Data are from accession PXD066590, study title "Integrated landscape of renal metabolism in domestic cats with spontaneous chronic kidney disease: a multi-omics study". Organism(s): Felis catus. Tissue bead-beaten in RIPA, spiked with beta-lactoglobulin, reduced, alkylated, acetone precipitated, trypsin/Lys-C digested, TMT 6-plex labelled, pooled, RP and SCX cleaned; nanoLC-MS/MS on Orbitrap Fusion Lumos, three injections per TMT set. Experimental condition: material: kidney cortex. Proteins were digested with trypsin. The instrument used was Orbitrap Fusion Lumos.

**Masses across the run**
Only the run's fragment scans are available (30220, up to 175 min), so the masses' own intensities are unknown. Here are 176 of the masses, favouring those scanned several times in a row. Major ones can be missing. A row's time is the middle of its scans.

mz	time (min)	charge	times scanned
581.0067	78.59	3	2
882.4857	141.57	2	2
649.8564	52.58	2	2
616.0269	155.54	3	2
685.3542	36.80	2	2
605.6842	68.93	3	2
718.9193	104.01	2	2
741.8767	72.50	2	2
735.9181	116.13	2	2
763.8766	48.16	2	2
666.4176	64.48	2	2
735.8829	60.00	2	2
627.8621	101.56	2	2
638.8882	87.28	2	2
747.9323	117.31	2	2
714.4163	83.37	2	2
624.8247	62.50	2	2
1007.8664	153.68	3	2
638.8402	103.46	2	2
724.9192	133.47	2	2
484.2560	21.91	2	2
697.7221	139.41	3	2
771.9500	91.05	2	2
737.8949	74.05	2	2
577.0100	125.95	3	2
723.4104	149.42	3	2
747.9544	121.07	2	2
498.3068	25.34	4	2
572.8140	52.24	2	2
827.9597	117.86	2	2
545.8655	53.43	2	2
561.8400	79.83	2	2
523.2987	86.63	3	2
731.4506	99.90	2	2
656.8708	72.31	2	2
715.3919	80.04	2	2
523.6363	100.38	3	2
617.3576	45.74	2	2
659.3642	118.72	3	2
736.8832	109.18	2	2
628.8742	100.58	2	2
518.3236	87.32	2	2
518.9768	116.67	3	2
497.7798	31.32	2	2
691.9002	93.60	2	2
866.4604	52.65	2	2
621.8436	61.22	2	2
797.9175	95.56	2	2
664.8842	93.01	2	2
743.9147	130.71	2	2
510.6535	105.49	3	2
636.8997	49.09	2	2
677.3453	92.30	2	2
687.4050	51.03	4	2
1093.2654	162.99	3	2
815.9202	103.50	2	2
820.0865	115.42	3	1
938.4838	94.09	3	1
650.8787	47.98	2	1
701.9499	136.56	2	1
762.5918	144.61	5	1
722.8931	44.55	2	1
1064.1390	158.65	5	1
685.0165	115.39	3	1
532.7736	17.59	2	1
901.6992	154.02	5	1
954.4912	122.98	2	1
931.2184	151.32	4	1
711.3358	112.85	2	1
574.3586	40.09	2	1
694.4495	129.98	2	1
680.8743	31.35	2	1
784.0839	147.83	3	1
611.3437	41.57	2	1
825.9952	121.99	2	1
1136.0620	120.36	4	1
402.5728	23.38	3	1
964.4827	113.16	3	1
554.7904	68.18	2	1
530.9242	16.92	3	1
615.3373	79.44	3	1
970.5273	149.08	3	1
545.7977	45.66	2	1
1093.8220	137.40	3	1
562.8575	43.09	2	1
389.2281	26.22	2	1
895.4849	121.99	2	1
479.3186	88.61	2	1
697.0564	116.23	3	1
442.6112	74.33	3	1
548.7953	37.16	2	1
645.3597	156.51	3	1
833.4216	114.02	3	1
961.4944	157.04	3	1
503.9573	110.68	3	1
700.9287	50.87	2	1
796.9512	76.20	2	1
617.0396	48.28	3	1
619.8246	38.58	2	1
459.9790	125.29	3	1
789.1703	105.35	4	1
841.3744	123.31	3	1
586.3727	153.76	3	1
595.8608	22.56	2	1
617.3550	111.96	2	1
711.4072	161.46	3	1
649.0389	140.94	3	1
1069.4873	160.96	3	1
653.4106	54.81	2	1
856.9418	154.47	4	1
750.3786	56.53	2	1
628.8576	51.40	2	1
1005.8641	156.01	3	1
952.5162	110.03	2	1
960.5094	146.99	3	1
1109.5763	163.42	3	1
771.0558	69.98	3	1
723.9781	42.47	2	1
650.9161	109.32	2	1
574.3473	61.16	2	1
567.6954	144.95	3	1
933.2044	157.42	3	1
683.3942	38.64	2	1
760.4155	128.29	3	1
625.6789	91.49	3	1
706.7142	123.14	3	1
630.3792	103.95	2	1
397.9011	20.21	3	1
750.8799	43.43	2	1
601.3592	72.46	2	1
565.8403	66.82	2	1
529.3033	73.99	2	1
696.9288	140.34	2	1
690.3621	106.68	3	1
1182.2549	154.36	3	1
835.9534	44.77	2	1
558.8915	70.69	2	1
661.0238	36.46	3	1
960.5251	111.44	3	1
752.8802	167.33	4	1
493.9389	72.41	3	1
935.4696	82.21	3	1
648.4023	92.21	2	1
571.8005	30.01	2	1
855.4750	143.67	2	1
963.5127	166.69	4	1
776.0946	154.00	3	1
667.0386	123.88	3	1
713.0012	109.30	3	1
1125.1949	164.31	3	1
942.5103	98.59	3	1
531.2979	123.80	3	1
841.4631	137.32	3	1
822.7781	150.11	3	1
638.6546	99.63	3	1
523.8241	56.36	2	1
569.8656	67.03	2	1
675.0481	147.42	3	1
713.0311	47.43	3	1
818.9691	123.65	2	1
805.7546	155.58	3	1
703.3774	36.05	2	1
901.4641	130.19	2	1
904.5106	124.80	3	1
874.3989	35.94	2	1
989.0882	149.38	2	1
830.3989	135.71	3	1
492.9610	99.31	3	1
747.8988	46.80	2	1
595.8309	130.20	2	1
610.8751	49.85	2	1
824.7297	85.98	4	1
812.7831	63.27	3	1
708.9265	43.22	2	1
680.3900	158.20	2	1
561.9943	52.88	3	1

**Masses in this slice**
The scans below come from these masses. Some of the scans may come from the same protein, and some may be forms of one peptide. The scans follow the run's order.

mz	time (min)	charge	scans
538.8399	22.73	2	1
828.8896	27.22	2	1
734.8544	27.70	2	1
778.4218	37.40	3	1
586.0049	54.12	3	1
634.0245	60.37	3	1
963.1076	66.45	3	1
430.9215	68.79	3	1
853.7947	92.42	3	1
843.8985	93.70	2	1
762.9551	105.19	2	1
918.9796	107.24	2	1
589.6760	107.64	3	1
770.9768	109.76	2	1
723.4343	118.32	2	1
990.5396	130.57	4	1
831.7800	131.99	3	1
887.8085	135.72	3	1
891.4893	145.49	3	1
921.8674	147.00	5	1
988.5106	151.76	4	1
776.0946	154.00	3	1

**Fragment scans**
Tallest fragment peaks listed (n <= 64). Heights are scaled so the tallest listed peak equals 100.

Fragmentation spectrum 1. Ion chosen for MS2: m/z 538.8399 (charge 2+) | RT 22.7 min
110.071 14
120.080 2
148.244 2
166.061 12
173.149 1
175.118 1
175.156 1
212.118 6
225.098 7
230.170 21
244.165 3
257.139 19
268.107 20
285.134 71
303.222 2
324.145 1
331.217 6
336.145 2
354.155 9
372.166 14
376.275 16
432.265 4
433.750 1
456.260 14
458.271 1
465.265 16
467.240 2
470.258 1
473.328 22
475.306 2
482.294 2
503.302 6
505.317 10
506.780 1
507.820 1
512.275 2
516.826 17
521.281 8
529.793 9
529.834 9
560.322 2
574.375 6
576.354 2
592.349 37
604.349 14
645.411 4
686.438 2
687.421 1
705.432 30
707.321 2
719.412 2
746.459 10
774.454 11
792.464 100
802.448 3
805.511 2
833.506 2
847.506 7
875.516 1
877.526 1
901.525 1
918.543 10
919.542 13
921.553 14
Annotated peaks: -
Call: unidentified

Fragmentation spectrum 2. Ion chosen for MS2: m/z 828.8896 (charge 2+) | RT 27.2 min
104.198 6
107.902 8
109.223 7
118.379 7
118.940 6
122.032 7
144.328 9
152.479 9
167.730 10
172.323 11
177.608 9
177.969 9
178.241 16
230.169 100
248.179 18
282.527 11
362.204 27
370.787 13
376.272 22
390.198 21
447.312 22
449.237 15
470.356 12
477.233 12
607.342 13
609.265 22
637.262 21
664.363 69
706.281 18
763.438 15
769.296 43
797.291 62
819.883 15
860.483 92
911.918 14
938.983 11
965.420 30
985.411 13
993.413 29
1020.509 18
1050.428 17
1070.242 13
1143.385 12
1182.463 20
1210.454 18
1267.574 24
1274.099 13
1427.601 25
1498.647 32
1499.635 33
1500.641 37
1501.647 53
Annotated peaks:
| m/z | ion |
|---|---|
| 230.169 | tag ion |
| 860.483 | y6 |
| 664.363 | y4 |
| 797.291 | b4 |
| 769.296 | a4 |
| 965.420 | a6 |
| 993.413 | b6 |
| 362.204 | a1 |
| 1267.574 | y9 |
| 609.265 | a3 |
| 376.272 | y1 |
| 447.312 | y2 |
| 390.198 | b1 |
| 637.262 | b3 |
| 1182.463 | a8 |
| 1020.509 | y7 |
| 1210.454 | b8 |
| 1050.428 | b7 |
| 819.883 | precursor-H2O^2+ |
| 449.237 | a2 |
| 763.438 | y5 |
| 607.342 | y3 |
| 477.233 | b2 |
Call: (+229.16)-C(+57.02)SC(+57.02)C(+57.02)PVGC(+57.02)AK(+229.16)
Estimated confidence: confident
Protein: Metallothionein (A0ABI7W1D8)

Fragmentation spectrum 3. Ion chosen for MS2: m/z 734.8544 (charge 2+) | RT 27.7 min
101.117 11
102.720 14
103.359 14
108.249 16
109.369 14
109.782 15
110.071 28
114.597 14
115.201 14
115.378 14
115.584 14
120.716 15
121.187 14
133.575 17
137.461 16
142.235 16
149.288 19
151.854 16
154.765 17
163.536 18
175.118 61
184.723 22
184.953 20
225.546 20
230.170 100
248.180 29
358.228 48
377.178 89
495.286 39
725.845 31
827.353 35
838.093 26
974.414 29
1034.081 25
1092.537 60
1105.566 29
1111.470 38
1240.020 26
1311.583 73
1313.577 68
Annotated peaks:
| m/z | ion |
|---|---|
| 230.170 | tag ion |
| 377.178 | y3 |
| 175.118 | y1 |
| 1092.537 | b7 |
| 358.228 | b1 |
| 495.286 | b2 |
| 1111.470 | y9 |
| 827.353 | y7 |
| 725.845 | precursor-H2O^2+ |
| 974.414 | y8 |
| 110.071 | imm. H |
Call: (+229.16)-QHFTSFDSDR
Estimated confidence: confident
Protein: EF-hand domain-containing protein (SRI, A0ABI7WBZ3)

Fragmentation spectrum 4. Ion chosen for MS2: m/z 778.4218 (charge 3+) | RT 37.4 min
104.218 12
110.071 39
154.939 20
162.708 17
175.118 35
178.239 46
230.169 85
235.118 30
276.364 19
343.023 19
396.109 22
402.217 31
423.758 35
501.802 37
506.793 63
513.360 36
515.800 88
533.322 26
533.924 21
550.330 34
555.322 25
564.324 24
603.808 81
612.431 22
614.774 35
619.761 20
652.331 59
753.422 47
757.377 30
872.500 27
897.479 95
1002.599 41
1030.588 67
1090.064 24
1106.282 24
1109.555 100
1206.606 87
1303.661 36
Annotated peaks:
| m/z | ion |
|---|---|
| 1109.555 | y11 |
| 897.479 | y9 |
| 515.800 | b6^2+ |
| 1206.606 | y12 |
| 230.169 | tag ion |
| 603.808 | y12^2+ |
| 1030.588 | b6 |
| 506.793 | b6-H2O^2+ |
| 652.331 | y13^2+ |
| 753.422 | y7 |
| 1002.599 | a6 |
| 1303.661 | y13 |
| 175.118 | y1 |
| 423.758 | b4^2+ |
| 402.217 | b2 |
| 555.322 | b7-H2O^2+ |
| 564.324 | b7^2+ |
Call: (+229.16)-GDK(+229.16)SPSPPPDGSPAAPEIR
Estimated confidence: probable
Protein: Bridging integrator 1 (BIN1, A0ABI7YY02)

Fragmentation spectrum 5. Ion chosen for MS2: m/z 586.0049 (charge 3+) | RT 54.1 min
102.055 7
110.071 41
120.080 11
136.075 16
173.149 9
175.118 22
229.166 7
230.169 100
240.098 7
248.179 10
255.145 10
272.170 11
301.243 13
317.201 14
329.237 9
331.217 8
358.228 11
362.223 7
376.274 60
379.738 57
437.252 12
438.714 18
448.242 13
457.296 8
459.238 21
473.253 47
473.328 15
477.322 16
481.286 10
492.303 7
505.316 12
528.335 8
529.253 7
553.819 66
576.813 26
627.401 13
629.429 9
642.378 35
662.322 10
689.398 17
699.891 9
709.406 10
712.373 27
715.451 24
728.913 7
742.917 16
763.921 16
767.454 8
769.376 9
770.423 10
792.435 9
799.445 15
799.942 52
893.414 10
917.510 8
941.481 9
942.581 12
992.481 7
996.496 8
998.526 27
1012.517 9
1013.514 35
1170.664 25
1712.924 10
Annotated peaks:
| m/z | ion |
|---|---|
| 230.169 | tag ion |
| 379.738 | y4^2+ |
| 473.253 | b2 |
| 642.378 | y9^2+ |
| 998.526 | b7 |
| 1170.664 | y8 |
| 175.118 | y1 |
| 742.917 | b9^2+ |
| 437.252 | y5^2+ |
| 358.228 | b1 |
| 272.170 | y2 |
| 255.145 | y2-NH3 |
| 770.423 | b5 |
| 699.891 | y10^2+ |
| 629.429 | y3 |
| 102.055 | imm. E |
Call: (+229.16)-QDLPSLDEK(+229.16)PR
Estimated confidence: confident
Protein: Heat shock protein 105 kDa (HSPA4L, A0ABI7YCK3)

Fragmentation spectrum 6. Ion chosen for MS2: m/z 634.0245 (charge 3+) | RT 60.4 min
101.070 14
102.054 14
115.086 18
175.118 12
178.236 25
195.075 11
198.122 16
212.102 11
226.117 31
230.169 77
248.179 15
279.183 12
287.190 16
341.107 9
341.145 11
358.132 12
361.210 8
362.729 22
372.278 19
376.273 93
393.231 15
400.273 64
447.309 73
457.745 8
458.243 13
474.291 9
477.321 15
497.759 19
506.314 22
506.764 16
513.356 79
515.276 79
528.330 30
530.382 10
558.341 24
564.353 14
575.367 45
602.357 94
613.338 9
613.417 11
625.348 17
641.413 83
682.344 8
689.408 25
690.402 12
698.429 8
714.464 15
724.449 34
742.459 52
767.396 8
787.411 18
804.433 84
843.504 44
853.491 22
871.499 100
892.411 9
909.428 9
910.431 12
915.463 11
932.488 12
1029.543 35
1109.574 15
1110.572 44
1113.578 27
Annotated peaks:
| m/z | ion |
|---|---|
| 871.499 | b6 |
| 376.273 | y1 |
| 804.433 | y5 |
| 641.413 | b4 |
| 513.356 | b3 |
| 515.276 | y7^2+ |
| 230.169 | tag ion |
| 447.309 | y2 |
| 400.273 | b2 |
| 742.459 | b5 |
| 575.367 | y3 |
| 843.504 | a6 |
| 1029.543 | y7 |
| 724.449 | b5-H2O |
| 226.117 | int PQ |
| 689.408 | y4 |
| 558.341 | y3-NH3 |
| 853.491 | b6-H2O |
| 372.278 | a2 |
| 787.411 | y5-NH3 |
| 506.764 | y7-NH3^2+ |
| 287.190 | b1 |
| 198.122 | int PQ-CO |
| 714.464 | a5 |
| 102.054 | imm. E |
| 101.070 | imm. Q |
| 932.488 | y6 |
| 358.132 | int QN(+0.98)N |
| 341.145 | int PQN(+0.98) |
| 915.463 | y6-NH3 |
| 613.417 | a4 |
Call: (+229.16)-GLLQTEPQN(+0.98)NQAK(+229.16)
Estimated confidence: possible
Other possibilities: (+229.16)-GLLQTEPQNN(+0.98)QAK(+229.16) (possible)
The site of the modification is ambiguous.
Protein: Fission, mitochondrial 1 (FIS1, A0ABI7W8W4)

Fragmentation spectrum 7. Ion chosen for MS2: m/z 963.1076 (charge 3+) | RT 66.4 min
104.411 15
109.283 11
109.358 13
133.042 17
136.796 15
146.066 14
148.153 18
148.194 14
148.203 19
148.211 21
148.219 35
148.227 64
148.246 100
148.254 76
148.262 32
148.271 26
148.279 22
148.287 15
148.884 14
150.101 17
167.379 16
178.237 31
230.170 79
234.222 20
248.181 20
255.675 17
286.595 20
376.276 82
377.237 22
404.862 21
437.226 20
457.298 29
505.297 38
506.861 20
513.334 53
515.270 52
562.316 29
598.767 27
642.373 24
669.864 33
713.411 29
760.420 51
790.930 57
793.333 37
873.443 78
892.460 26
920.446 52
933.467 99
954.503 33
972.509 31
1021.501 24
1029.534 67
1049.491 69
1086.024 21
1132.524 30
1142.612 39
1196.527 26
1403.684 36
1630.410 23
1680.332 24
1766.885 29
Annotated peaks:
| m/z | ion |
|---|---|
| 376.276 | y1 |
| 230.170 | tag ion |
| 873.443 | y5 |
| 1049.491 | b7 |
| 1029.534 | y7 |
| 513.334 | y2 |
| 920.446 | b6 |
| 515.270 | y7^2+ |
| 760.420 | b5 |
| 1142.612 | y8 |
| 505.297 | b2 |
| 1403.684 | y10 |
| 954.503 | y6-H2O |
| 972.509 | y6 |
| 1132.524 | b8-CH4SO |
| 713.411 | y4 |
| 562.316 | b3 |
| 1196.527 | b8 |
| 1021.501 | a7 |
| 642.373 | y3 |
| 377.237 | b1 |
| 437.226 | y5^2+ |
| 133.042 | imm. C(cam) |
Call: (+229.16)-FQGPTC(+57.02)EM(+15.99)C(+57.02)QTC(+57.02)LGVC(+57.02)AEHK(+229.16)
Estimated confidence: confident
Protein: Integrin beta-1 (ITGB1, P53713)

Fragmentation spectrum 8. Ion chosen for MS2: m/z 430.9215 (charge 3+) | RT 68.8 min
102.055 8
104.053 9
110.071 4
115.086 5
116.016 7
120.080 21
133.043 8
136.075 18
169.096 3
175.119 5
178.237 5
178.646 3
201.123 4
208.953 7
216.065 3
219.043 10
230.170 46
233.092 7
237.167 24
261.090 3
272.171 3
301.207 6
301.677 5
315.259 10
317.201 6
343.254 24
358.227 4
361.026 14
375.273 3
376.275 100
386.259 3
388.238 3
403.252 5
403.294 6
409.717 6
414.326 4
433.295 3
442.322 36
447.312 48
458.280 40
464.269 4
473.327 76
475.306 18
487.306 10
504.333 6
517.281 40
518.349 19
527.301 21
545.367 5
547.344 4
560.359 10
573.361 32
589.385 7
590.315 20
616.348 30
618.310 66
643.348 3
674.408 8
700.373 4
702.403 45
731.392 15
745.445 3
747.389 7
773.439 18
Annotated peaks:
| m/z | ion |
|---|---|
| 376.275 | y1 |
| 473.327 | y2 |
| 618.310 | b3 |
| 230.170 | tag ion |
| 458.280 | b2 |
| 343.254 | b1 |
| 237.167 | y2^2+ |
| 590.315 | a3 |
| 731.392 | b4 |
| 315.259 | a1 |
| 560.359 | y3 |
| 133.043 | imm. C(cam) |
| 272.171 | y3-NH3^2+ |
Call: (+229.16)-IDC(+57.02)LSPK(+229.16)
Estimated confidence: confident
Protein: Pitrilysin metalloproteinase 1 (PITRM1, A0ABI7Z2T3)

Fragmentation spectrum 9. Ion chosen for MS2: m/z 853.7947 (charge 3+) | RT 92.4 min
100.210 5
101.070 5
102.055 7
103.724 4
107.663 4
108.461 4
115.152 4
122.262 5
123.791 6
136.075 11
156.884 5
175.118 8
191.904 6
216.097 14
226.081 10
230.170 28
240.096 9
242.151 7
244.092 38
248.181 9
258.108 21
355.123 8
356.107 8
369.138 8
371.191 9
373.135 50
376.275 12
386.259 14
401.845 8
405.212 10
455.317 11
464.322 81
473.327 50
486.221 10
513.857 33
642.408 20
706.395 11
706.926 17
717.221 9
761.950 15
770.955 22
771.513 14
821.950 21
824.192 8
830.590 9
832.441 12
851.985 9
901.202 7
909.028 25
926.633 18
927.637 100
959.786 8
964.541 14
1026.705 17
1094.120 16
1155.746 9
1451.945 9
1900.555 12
Annotated peaks:
| m/z | ion |
|---|---|
| 927.637 | y4 |
| 464.322 | y4^2+ |
| 473.327 | y2 |
| 373.135 | b3 |
| 244.092 | b2 |
| 513.857 | y5^2+ |
| 230.170 | tag ion |
| 909.028 | y11^2+ |
| 770.955 | y9^2+ |
| 258.108 | int EQ |
| 642.408 | y7^2+ |
| 706.926 | y8^2+ |
| 1026.705 | y5 |
| 1094.120 | y14^2+ |
| 761.950 | y9-H2O^2+ |
| 964.541 | y12-NH3^2+ |
| 216.097 | a2 |
| 376.275 | y1 |
| 455.317 | y2-H2O |
| 136.075 | imm. Y |
| 226.081 | b2-H2O |
| 405.212 | int QLY |
| 486.221 | b4 |
| 371.191 | int LEQ |
| 1155.746 | y6 |
| 830.590 | y3 |
| 240.096 | int EQ-H2O |
| 356.107 | b3-NH3 |
| 355.123 | b3-H2O |
| 102.055 | imm. E |
| 242.151 | int QL |
| 101.070 | imm. Q |
Call: NEELEQLYQEQEVPK(+229.16)PK(+229.16)
Estimated confidence: confident
Protein: pyridoxal 5'-phosphate synthase (PNPO, A0ABI8AJ43)

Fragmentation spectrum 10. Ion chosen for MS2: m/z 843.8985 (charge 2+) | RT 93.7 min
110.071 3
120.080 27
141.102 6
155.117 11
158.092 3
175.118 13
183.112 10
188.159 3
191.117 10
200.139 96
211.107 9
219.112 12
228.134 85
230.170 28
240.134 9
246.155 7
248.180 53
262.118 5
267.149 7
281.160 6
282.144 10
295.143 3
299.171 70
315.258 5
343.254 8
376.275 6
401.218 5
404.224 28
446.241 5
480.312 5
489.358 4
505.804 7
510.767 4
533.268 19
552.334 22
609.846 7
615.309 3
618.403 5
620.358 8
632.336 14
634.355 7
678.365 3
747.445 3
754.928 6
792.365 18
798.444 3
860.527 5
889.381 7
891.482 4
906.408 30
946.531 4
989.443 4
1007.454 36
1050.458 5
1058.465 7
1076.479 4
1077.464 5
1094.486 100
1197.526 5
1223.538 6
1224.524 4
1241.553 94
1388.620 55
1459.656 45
Annotated peaks: -
Call: none found

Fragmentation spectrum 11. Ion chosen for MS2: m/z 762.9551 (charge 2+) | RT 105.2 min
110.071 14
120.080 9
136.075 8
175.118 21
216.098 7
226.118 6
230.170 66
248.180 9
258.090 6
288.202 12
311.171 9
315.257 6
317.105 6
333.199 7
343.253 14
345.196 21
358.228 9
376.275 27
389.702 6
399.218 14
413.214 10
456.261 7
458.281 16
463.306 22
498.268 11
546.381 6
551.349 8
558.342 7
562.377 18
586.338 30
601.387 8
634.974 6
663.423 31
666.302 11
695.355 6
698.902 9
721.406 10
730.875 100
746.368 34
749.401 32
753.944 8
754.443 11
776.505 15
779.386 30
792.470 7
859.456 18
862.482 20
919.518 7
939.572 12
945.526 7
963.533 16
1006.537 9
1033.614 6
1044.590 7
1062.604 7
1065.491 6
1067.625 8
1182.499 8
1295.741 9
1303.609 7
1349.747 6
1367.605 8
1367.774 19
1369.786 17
Annotated peaks:
| m/z | ion |
|---|---|
| 230.170 | tag ion |
| 749.401 | b4 |
| 663.423 | y4 |
| 586.338 | b3 |
| 376.275 | y1 |
| 463.306 | y2 |
| 345.196 | b1 |
| 862.482 | b5 |
| 562.377 | y3 |
| 963.533 | b6 |
| 458.281 | b2 |
| 776.505 | y5 |
| 939.572 | y6 |
| 754.443 | precursor-NH3^2+ |
| 721.406 | a4 |
| 136.075 | imm. Y |
| 1067.625 | y7 |
| 753.944 | precursor-H2O^2+ |
| 1044.590 | b7-H2O |
| 1062.604 | b7 |
| 945.526 | b6-H2O |
| 558.342 | a3 |
Call: (+229.16)-DLQYITVSK(+229.16)
Estimated confidence: confident
Protein: Afadin, adherens junction formation factor (AFDN, A0ABI7ZVJ4)

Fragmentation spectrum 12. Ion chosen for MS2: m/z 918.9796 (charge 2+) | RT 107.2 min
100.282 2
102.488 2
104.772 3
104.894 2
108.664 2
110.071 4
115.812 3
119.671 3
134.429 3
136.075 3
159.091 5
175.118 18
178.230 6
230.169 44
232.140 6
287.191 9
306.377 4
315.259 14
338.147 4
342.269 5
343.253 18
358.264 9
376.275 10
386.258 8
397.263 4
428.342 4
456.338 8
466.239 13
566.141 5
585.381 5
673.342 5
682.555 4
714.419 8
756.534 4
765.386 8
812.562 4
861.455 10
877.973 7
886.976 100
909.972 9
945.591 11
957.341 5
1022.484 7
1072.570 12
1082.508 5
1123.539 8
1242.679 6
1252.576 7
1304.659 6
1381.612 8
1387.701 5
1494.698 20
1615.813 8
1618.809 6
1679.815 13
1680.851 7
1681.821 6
Annotated peaks:
| m/z | ion |
|---|---|
| 230.169 | tag ion |
| 1494.698 | y12 |
| 343.253 | b1 |
| 175.118 | y1 |
| 315.259 | a1 |
| 466.239 | y3 |
| 1072.570 | b7 |
| 909.972 | precursor-H2O^2+ |
| 456.338 | b2 |
| 765.386 | y6 |
| 1381.612 | y11 |
| 714.419 | b4 |
| 1123.539 | y9 |
| 1252.576 | y10 |
| 1022.484 | y8 |
| 1242.679 | b9 |
| 585.381 | b3 |
| 428.342 | a2 |
| 136.075 | imm. Y |
Call: (+229.16)-ILEETQEAVEYQR
Estimated confidence: confident
Protein: Charged multivesicular body protein 6 (CHMP6, A0ABI7ZRT6)

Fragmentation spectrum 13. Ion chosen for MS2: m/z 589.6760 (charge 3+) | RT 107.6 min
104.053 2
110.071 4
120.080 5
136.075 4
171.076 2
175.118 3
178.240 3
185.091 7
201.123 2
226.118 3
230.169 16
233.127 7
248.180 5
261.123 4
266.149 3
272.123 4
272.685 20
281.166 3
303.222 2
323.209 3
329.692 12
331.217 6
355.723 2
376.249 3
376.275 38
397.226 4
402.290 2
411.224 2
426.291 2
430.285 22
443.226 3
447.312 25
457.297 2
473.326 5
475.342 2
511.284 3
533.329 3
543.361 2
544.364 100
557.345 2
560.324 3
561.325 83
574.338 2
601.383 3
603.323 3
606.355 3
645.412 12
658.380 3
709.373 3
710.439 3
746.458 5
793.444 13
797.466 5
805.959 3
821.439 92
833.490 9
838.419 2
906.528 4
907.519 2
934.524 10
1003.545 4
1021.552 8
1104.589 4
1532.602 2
Annotated peaks:
| m/z | ion |
|---|---|
| 544.364 | y3 |
| 821.439 | b5 |
| 561.325 | b3 |
| 376.275 | y1 |
| 447.312 | y2 |
| 430.285 | b2 |
| 272.685 | y3^2+ |
| 230.169 | tag ion |
| 793.444 | a5 |
| 645.412 | y4 |
| 934.524 | b6 |
| 833.490 | y6 |
| 1021.552 | b7 |
| 233.127 | int PY-CO |
| 331.217 | b1 |
| 746.458 | y5 |
| 136.075 | imm. Y |
| 906.528 | a6 |
| 1104.589 | b8-H2O |
| 261.123 | int PY |
| 1003.545 | b7-H2O |
| 658.380 | b4 |
| 533.329 | a3 |
| 323.209 | y4^2+ |
| 201.123 | int IS |
| 104.053 | imm. M |
| 402.290 | a2 |
| 303.222 | a1 |
Call: (+229.16)-TVMPYISTTPAK(+229.16)
Estimated confidence: confident
Protein: Integrin beta-1 (ITGB1, P53713)

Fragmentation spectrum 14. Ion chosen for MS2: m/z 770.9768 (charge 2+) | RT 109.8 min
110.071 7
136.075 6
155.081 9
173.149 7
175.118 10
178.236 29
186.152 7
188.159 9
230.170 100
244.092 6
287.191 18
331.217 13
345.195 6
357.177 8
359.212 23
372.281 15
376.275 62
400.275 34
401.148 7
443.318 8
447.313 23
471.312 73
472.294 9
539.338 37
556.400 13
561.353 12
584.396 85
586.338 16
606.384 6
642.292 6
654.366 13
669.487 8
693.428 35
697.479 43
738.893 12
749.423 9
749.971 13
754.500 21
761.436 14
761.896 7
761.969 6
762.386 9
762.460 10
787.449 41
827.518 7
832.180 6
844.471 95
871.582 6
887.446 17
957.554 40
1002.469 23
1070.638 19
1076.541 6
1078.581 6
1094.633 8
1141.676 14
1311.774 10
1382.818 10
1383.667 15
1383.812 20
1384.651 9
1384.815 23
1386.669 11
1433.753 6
Annotated peaks:
| m/z | ion |
|---|---|
| 230.170 | tag ion |
| 844.471 | y6 |
| 584.396 | b4 |
| 471.312 | b3 |
| 376.275 | y1 |
| 697.479 | b5 |
| 787.449 | y5 |
| 957.554 | y7 |
| 400.275 | b2 |
| 447.313 | y2 |
| 754.500 | b6 |
| 1070.638 | y8 |
| 287.191 | b1 |
| 372.281 | a2 |
| 1141.676 | y9 |
| 556.400 | a4 |
| 561.353 | y3 |
| 762.460 | precursor-NH3^2+ |
| 155.081 | int GP |
| 669.487 | a5 |
| 443.318 | a3 |
| 1094.633 | b9 |
| 244.092 | int EN |
| 761.969 | precursor-H2O^2+ |
Call: (+229.16)-GLALLGPENAK(+229.16)
Estimated confidence: confident
Protein: Pitrilysin metalloproteinase 1 (PITRM1, A0ABI7Z2T3)

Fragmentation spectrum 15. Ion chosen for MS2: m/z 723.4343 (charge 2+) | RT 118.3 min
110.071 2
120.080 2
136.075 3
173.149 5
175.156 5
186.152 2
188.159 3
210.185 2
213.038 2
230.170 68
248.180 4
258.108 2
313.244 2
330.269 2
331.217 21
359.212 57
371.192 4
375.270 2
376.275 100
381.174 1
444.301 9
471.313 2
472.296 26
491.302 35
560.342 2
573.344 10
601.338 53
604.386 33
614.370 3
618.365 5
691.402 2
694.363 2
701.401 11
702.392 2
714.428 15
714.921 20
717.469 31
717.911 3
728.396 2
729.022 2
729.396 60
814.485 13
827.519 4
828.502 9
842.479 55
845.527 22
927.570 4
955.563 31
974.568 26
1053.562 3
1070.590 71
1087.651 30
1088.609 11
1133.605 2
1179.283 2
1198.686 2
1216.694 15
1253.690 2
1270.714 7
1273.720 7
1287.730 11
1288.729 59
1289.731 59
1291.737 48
Annotated peaks:
| m/z | ion |
|---|---|
| 376.275 | y1 |
| 1070.590 | b7 |
| 230.170 | tag ion |
| 729.396 | b4 |
| 359.212 | b1 |
| 842.479 | b5 |
| 601.338 | b3 |
| 491.302 | y2 |
| 604.386 | y3 |
| 717.469 | y4 |
| 955.563 | b6 |
| 1087.651 | y7 |
| 472.296 | b2 |
| 974.568 | y6 |
| 845.527 | y5 |
| 331.217 | a1 |
| 714.921 | precursor-NH3^2+ |
| 714.428 | precursor-H2O^2+ |
| 814.485 | a5 |
| 701.401 | a4 |
| 573.344 | a3 |
| 828.502 | y5-NH3 |
| 444.301 | a2 |
| 371.192 | int LEQ |
| 827.519 | y5-H2O |
| 927.570 | a6 |
| 1053.562 | b7-NH3 |
| 258.108 | int EQ |
Call: (+229.16)-ELEQLIDK(+229.16)
Estimated confidence: confident
Protein: Fission, mitochondrial 1 (FIS1, A0ABI7W8W4)

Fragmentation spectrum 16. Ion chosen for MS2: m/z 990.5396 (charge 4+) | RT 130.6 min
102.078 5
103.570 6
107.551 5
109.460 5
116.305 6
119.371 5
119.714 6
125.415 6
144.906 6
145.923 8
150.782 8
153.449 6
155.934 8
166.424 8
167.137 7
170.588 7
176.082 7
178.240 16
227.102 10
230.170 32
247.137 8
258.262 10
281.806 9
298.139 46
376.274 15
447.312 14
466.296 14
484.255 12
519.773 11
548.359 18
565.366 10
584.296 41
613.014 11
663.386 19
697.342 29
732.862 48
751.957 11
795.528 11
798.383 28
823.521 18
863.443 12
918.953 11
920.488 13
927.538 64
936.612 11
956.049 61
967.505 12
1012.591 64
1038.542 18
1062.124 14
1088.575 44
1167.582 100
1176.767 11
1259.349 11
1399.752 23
Annotated peaks:
| m/z | ion |
|---|---|
| 1167.582 | b9 |
| 927.538 | y14^2+ |
| 1012.591 | y16^2+ |
| 956.049 | y15^2+ |
| 732.862 | b12^2+ |
| 298.139 | int AEP |
| 1088.575 | y9 |
| 584.296 | b9^2+ |
| 230.170 | tag ion |
| 697.342 | b11^2+ |
| 798.383 | b13^2+ |
| 1399.752 | y12 |
| 663.386 | y4 |
| 548.359 | y3 |
| 1038.542 | b8 |
| 376.274 | y1 |
| 447.312 | y2 |
| 466.296 | b2 |
| 1062.124 | y17^2+ |
| 920.488 | y7 |
| 967.505 | b7 |
| 484.255 | b7^2+ |
| 918.953 | b15^2+ |
| 519.773 | b8^2+ |
| 227.102 | int EP |
| 565.366 | b3 |
Call: (+229.16)-VHVSEEGAEPEAMLQVLGPK(+229.16)PTLPAGAEDTAK(+229.16)
Estimated confidence: confident
Protein: Gelsolin (GSN, A0ABI7X3H6)

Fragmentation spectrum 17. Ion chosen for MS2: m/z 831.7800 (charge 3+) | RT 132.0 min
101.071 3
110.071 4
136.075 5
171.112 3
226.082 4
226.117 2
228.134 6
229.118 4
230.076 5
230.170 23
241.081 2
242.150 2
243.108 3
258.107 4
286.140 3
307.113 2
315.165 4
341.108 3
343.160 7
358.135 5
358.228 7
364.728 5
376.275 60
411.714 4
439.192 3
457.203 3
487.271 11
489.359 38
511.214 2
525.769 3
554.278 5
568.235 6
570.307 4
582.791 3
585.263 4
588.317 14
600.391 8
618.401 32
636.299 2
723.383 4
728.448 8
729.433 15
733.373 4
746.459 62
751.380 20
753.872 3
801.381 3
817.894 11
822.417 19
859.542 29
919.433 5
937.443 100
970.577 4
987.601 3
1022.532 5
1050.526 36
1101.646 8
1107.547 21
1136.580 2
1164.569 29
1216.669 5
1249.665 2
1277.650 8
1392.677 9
Annotated peaks:
| m/z | ion |
|---|---|
| 937.443 | b6 |
| 746.459 | y4 |
| 376.275 | y1 |
| 489.359 | y2 |
| 1050.526 | b7 |
| 618.401 | y3 |
| 859.542 | y5 |
| 1164.569 | b9 |
| 230.170 | tag ion |
| 1107.547 | b8 |
| 751.380 | b4 |
| 822.417 | b5 |
| 729.433 | y4-NH3 |
| 588.317 | b3 |
| 487.271 | b2 |
| 1392.677 | b11 |
| 600.391 | y3-H2O |
| 1101.646 | y7 |
| 728.448 | y4-H2O |
| 1277.650 | b10 |
| 343.160 | int LDN |
| 358.228 | b1 |
| 228.134 | int IGG |
| 230.076 | int DN |
| 919.433 | b6-H2O |
| 364.728 | y4-H2O^2+ |
| 1216.669 | y8 |
| 358.135 | int DNQ |
| 1022.532 | a7 |
| 136.075 | imm. Y |
| 229.118 | int DI |
| 733.373 | b4-H2O |
| 258.107 | int QE |
| 723.383 | a4 |
| 570.307 | b3-H2O |
| 970.577 | y6-NH3 |
| 243.108 | int NQ |
| 101.071 | imm. Q |
| 987.601 | y6 |
| 286.140 | int DIG |
| 171.112 | int IG |
| 1249.665 | a10 |
| 1136.580 | a9 |
| 242.150 | int QI |
Call: (+229.16)-QETYADIGGLDNQIQEIK(+229.16)
Estimated confidence: confident
Protein: AAA+ ATPase domain-containing protein (PSMC1, A0ABI7X944)

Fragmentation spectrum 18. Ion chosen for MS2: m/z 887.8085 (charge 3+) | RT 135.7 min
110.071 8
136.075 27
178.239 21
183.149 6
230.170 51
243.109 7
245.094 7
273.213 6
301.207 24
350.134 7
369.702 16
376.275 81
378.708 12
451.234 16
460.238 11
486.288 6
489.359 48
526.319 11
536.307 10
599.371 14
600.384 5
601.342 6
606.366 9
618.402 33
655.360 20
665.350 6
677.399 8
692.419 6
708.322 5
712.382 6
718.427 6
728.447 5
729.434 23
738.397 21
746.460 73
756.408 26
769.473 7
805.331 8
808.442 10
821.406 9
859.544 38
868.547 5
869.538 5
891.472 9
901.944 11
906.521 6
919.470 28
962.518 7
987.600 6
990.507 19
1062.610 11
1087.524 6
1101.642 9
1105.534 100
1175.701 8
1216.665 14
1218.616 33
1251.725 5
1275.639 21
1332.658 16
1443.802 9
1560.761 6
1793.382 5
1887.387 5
Against scan 17, the neutral mass is about 168.09 Da heavier. The peaks in common include that scan's y1, y2, y3, y4, y5, y6, y7 and y8. Shifted by that mass: that scan's b1 to 526.319 (b3 here), b2 to 655.360 (b4 here), b3 to 756.408 (b5 here), b4 to 919.470 (b6 here), b5 to 990.507 (b7 here).
Annotated peaks:
| m/z | ion |
|---|---|
| 1105.534 | b8 |
| 376.275 | y1 |
| 746.460 | y4 |
| 230.170 | tag ion |
| 489.359 | y2 |
| 859.544 | y5 |
| 1218.616 | b9 |
| 618.402 | y3 |
| 919.470 | b6 |
| 136.075 | imm. Y |
| 756.408 | b5 |
| 301.207 | b1 |
| 729.434 | y4-NH3 |
| 738.397 | b5-H2O |
| 1275.639 | b10 |
| 655.360 | b4 |
| 990.507 | b7 |
| 1332.658 | b11 |
| 1216.665 | y8 |
| 526.319 | b3 |
| 1101.642 | y7 |
| 891.472 | a6 |
| 1443.802 | y11 |
| 350.134 | int YAD |
| 962.518 | a7 |
| 243.109 | int NQ |
| 1560.761 | b13 |
| 1087.524 | b8-H2O |
| 987.600 | y6 |
| 273.213 | a1 |
| 728.447 | y4-H2O |
Call: (+229.16)-APQETYADIGGLDNQIQEIK(+229.16)
Estimated confidence: confident
Protein: AAA+ ATPase domain-containing protein (PSMC1, A0ABI7X944)

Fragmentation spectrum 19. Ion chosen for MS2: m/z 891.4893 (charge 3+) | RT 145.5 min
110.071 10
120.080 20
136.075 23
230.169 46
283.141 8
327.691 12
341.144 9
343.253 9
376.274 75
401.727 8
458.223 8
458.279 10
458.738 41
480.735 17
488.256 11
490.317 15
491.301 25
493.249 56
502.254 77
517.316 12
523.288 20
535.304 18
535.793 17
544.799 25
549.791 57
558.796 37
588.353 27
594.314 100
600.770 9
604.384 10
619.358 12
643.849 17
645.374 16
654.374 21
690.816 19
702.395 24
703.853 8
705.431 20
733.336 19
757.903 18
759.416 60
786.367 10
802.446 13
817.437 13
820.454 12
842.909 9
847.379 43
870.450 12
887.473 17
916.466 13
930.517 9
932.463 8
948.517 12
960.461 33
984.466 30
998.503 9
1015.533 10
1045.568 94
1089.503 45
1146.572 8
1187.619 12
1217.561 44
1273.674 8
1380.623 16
Annotated peaks:
| m/z | ion |
|---|---|
| 594.314 | b9^2+ |
| 1045.568 | y8 |
| 502.254 | b7^2+ |
| 376.274 | y1 |
| 549.791 | b8-H2O^2+ |
| 493.249 | b7-H2O^2+ |
| 230.169 | tag ion |
| 458.738 | b6^2+ |
| 558.796 | b8^2+ |
| 491.301 | y2 |
| 654.374 | b4 |
| 523.288 | y8^2+ |
| 705.431 | y4 |
| 120.080 | imm. F |
| 757.903 | b12^2+ |
| 643.849 | b10^2+ |
| 802.446 | y5-H2O |
| 916.466 | b6 |
| 517.316 | b3 |
| 1187.619 | b9 |
| 948.517 | y7 |
| 327.691 | b4^2+ |
| 820.454 | y5 |
| 604.384 | y3 |
| 110.071 | imm. H |
| 341.144 | int PGAD |
| 401.727 | y5-H2O^2+ |
| 1273.674 | y10 |
Call: (+229.16)-SVTHFDSLAVIDIPGADTLDK(+229.16)
Estimated confidence: confident
Protein: long-chain-fatty-acid--CoA ligase (ACSL4, A0ABI7XE63)

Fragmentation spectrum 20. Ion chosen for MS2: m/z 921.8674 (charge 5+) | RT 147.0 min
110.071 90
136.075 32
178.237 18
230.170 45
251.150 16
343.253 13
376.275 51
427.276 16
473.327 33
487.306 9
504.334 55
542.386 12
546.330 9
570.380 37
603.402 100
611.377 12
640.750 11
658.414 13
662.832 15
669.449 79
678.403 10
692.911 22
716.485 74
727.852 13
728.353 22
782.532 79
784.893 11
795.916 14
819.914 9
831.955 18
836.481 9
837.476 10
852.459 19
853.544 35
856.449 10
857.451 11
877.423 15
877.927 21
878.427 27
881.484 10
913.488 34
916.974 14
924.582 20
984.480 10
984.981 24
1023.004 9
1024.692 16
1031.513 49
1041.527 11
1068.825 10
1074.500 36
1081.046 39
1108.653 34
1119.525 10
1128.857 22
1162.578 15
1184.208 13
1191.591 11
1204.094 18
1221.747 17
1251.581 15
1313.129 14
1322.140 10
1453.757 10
Annotated peaks:
| m/z | ion |
|---|---|
| 603.402 | y3 |
| 110.071 | imm. H |
| 669.449 | b5 |
| 782.532 | b6 |
| 716.485 | y4 |
| 504.334 | y2 |
| 376.275 | y1 |
| 1031.513 | b17^2+ |
| 230.170 | tag ion |
| 1081.046 | b18^2+ |
| 570.380 | b4 |
| 1074.500 | b26^3+ |
| 853.544 | y5 |
| 913.488 | y13^2+ |
| 1108.653 | b9 |
| 136.075 | imm. Y |
| 1128.857 | b27^3+ |
| 692.911 | y10^2+ |
| 924.582 | y6 |
| 852.459 | b14^2+ |
| 1204.094 | b20-H2O^2+ |
| 831.955 | y12^2+ |
| 1221.747 | y9 |
| 251.150 | int HL |
| 427.276 | y5^2+ |
| 1162.578 | b19^2+ |
| 1251.581 | b31^3+ |
| 1313.129 | b22-H2O^2+ |
| 916.974 | b15^2+ |
| 795.916 | b13^2+ |
| 343.253 | b1 |
| 542.386 | a4 |
| 611.377 | y9^2+ |
| 1453.757 | b12 |
| 1322.140 | b22^2+ |
| 1023.004 | b17-NH3^2+ |
| 487.306 | y2-NH3 |
Call: (+229.16)-LGGIVLPNDGQC(+57.02)HLENDVYTMSHYYDYPSIAHLVQK(+229.16)
Estimated confidence: confident
Protein: Integrin beta-1 (ITGB1, P53713)

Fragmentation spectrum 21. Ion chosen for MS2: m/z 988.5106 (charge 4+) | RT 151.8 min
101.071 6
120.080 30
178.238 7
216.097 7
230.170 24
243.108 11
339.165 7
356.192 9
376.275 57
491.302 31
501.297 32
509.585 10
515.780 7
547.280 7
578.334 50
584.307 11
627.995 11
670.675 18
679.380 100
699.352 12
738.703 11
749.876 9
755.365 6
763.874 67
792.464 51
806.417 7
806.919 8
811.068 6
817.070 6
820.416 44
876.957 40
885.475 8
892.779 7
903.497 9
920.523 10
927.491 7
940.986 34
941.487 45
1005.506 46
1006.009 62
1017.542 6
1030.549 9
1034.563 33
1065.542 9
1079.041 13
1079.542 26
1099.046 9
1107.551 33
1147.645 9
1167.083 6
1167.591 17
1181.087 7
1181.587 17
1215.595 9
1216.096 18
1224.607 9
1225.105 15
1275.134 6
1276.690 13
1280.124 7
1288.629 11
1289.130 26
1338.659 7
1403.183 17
Annotated peaks:
| m/z | ion |
|---|---|
| 376.275 | y1 |
| 491.302 | y2 |
| 120.080 | imm. F |
| 230.170 | tag ion |
| 1216.096 | b18^2+ |
| 1065.542 | y22^3+ |
| 903.497 | b6 |
| 101.071 | imm. Q |
| 811.068 | b18^3+ |
Call: (+229.16)-ENIVAFDEMIEPYRLHEDDK(+229.16)EQDIADK(+229.16) picked at isotope +1
Estimated confidence: possible
Protein: Solute carrier family 12 member 2 (SLC12A2, A0ABI7YV03), if the peptide is right

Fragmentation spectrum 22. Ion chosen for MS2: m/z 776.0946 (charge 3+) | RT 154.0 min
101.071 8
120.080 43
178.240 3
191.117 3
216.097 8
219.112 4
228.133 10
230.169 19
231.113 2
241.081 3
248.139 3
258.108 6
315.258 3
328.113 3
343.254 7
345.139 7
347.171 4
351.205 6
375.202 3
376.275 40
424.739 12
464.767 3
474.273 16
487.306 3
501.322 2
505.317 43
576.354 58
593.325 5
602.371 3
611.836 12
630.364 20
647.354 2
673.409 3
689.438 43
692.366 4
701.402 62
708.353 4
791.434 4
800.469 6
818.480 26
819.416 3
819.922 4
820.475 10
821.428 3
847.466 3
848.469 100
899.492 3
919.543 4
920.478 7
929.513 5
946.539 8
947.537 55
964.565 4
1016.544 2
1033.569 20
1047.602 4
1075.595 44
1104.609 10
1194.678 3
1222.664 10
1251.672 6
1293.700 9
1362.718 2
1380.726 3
Annotated peaks:
| m/z | ion |
|---|---|
| 848.469 | b6 |
| 701.402 | b5 |
| 576.354 | y3 |
| 947.537 | b7 |
| 1075.595 | b8 |
| 120.080 | imm. F |
| 505.317 | y2 |
| 689.438 | y4 |
| 376.275 | y1 |
| 818.480 | y5 |
| 630.364 | b4 |
| 1033.569 | y7 |
| 230.169 | tag ion |
| 820.475 | a6 |
| 1222.664 | b9 |
| 1104.609 | y8 |
| 228.133 | int VQ |
| 1293.700 | b10 |
| 946.539 | y6 |
| 216.097 | int SQ |
| 101.071 | imm. Q |
| 345.139 | int SQE |
| 343.254 | b1 |
| 800.469 | y5-H2O |
| 258.108 | int QE |
| 1251.672 | y9 |
| 347.171 | int QFA |
| 919.543 | a7 |
| 219.112 | int AF |
| 1047.602 | a8 |
| 1380.726 | b11 |
| 375.202 | int FVQ |
| 191.117 | int AF-CO |
| 487.306 | y2-H2O |
| 315.258 | a1 |
| 602.371 | a4 |
| 673.409 | a5 |
| 464.767 | y6-H2O^2+ |
| 501.322 | b3 |
| 1362.718 | b11-H2O |
| 1016.544 | y7-NH3 |
Call: (+229.16)-ITGEAFVQFASQELAEK(+229.16)
Estimated confidence: confident
Protein: RRM domain-containing protein (HNRNPF, A0ABI7WIR5)

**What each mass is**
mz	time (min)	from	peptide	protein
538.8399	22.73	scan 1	unknown	-
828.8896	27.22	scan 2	(+229.16)-C(+57.02)SC(+57.02)C(+57.02)PVGC(+57.02)AK(+229.16)	Metallothionein (A0ABI7W1D8)
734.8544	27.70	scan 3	(+229.16)-QHFTSFDSDR	SRI
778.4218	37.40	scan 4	(+229.16)-GDK(+229.16)SPSPPPDGSPAAPEIR	BIN1
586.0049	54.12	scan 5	(+229.16)-QDLPSLDEK(+229.16)PR	HSPA4L
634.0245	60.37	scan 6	(+229.16)-GLLQTEPQN(+0.98)NQAK(+229.16) (site uncertain)	FIS1
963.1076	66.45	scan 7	(+229.16)-FQGPTC(+57.02)EM(+15.99)C(+57.02)QTC(+57.02)LGVC(+57.02)AEHK(+229.16)	ITGB1
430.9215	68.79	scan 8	(+229.16)-IDC(+57.02)LSPK(+229.16)	PITRM1
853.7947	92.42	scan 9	NEELEQLYQEQEVPK(+229.16)PK(+229.16)	PNPO
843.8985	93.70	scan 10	unknown	-
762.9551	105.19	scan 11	(+229.16)-DLQYITVSK(+229.16)	AFDN
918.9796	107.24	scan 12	(+229.16)-ILEETQEAVEYQR	CHMP6
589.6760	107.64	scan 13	(+229.16)-TVMPYISTTPAK(+229.16)	ITGB1
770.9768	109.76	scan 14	(+229.16)-GLALLGPENAK(+229.16)	PITRM1
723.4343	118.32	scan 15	(+229.16)-ELEQLIDK(+229.16)	FIS1
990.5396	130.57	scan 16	(+229.16)-VHVSEEGAEPEAMLQVLGPK(+229.16)PTLPAGAEDTAK(+229.16)	GSN
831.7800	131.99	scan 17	(+229.16)-QETYADIGGLDNQIQEIK(+229.16)	PSMC1
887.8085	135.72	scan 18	(+229.16)-APQETYADIGGLDNQIQEIK(+229.16)	PSMC1
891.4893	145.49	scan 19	(+229.16)-SVTHFDSLAVIDIPGADTLDK(+229.16)	ACSL4
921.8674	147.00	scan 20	(+229.16)-LGGIVLPNDGQC(+57.02)HLENDVYTMSHYYDYPSIAHLVQK(+229.16)	ITGB1
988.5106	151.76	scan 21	(+229.16)-ENIVAFDEMIEPYRLHEDDK(+229.16)EQDIADK(+229.16) picked at isotope +1 (only a guess)	SLC12A2, if the peptide is right
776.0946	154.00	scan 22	(+229.16)-ITGEAFVQFASQELAEK(+229.16)	HNRNPF

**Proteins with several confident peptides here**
- Scans 6 and 15: 2 peptides of Fission, mitochondrial 1 (FIS1, A0ABI7W8W4). These scans cover residues 167-187 of its 223 residues.
- Scans 7, 13 and 20: 3 peptides of Integrin beta-1 (ITGB1, P53713). These scans cover residues 191-202, 290-325 and 625-644 of its 798 residues.
- Scans 8 and 14: 2 peptides of Pitrilysin metalloproteinase 1 (PITRM1, A0ABI7Z2T3). These scans cover residues 526-532 and 1016-1026 of its 1036 residues.
- Scans 17 and 18: 2 peptides of AAA+ ATPase domain-containing protein (PSMC1, A0ABI7X944). These scans cover residues 189-208 of its 450 residues.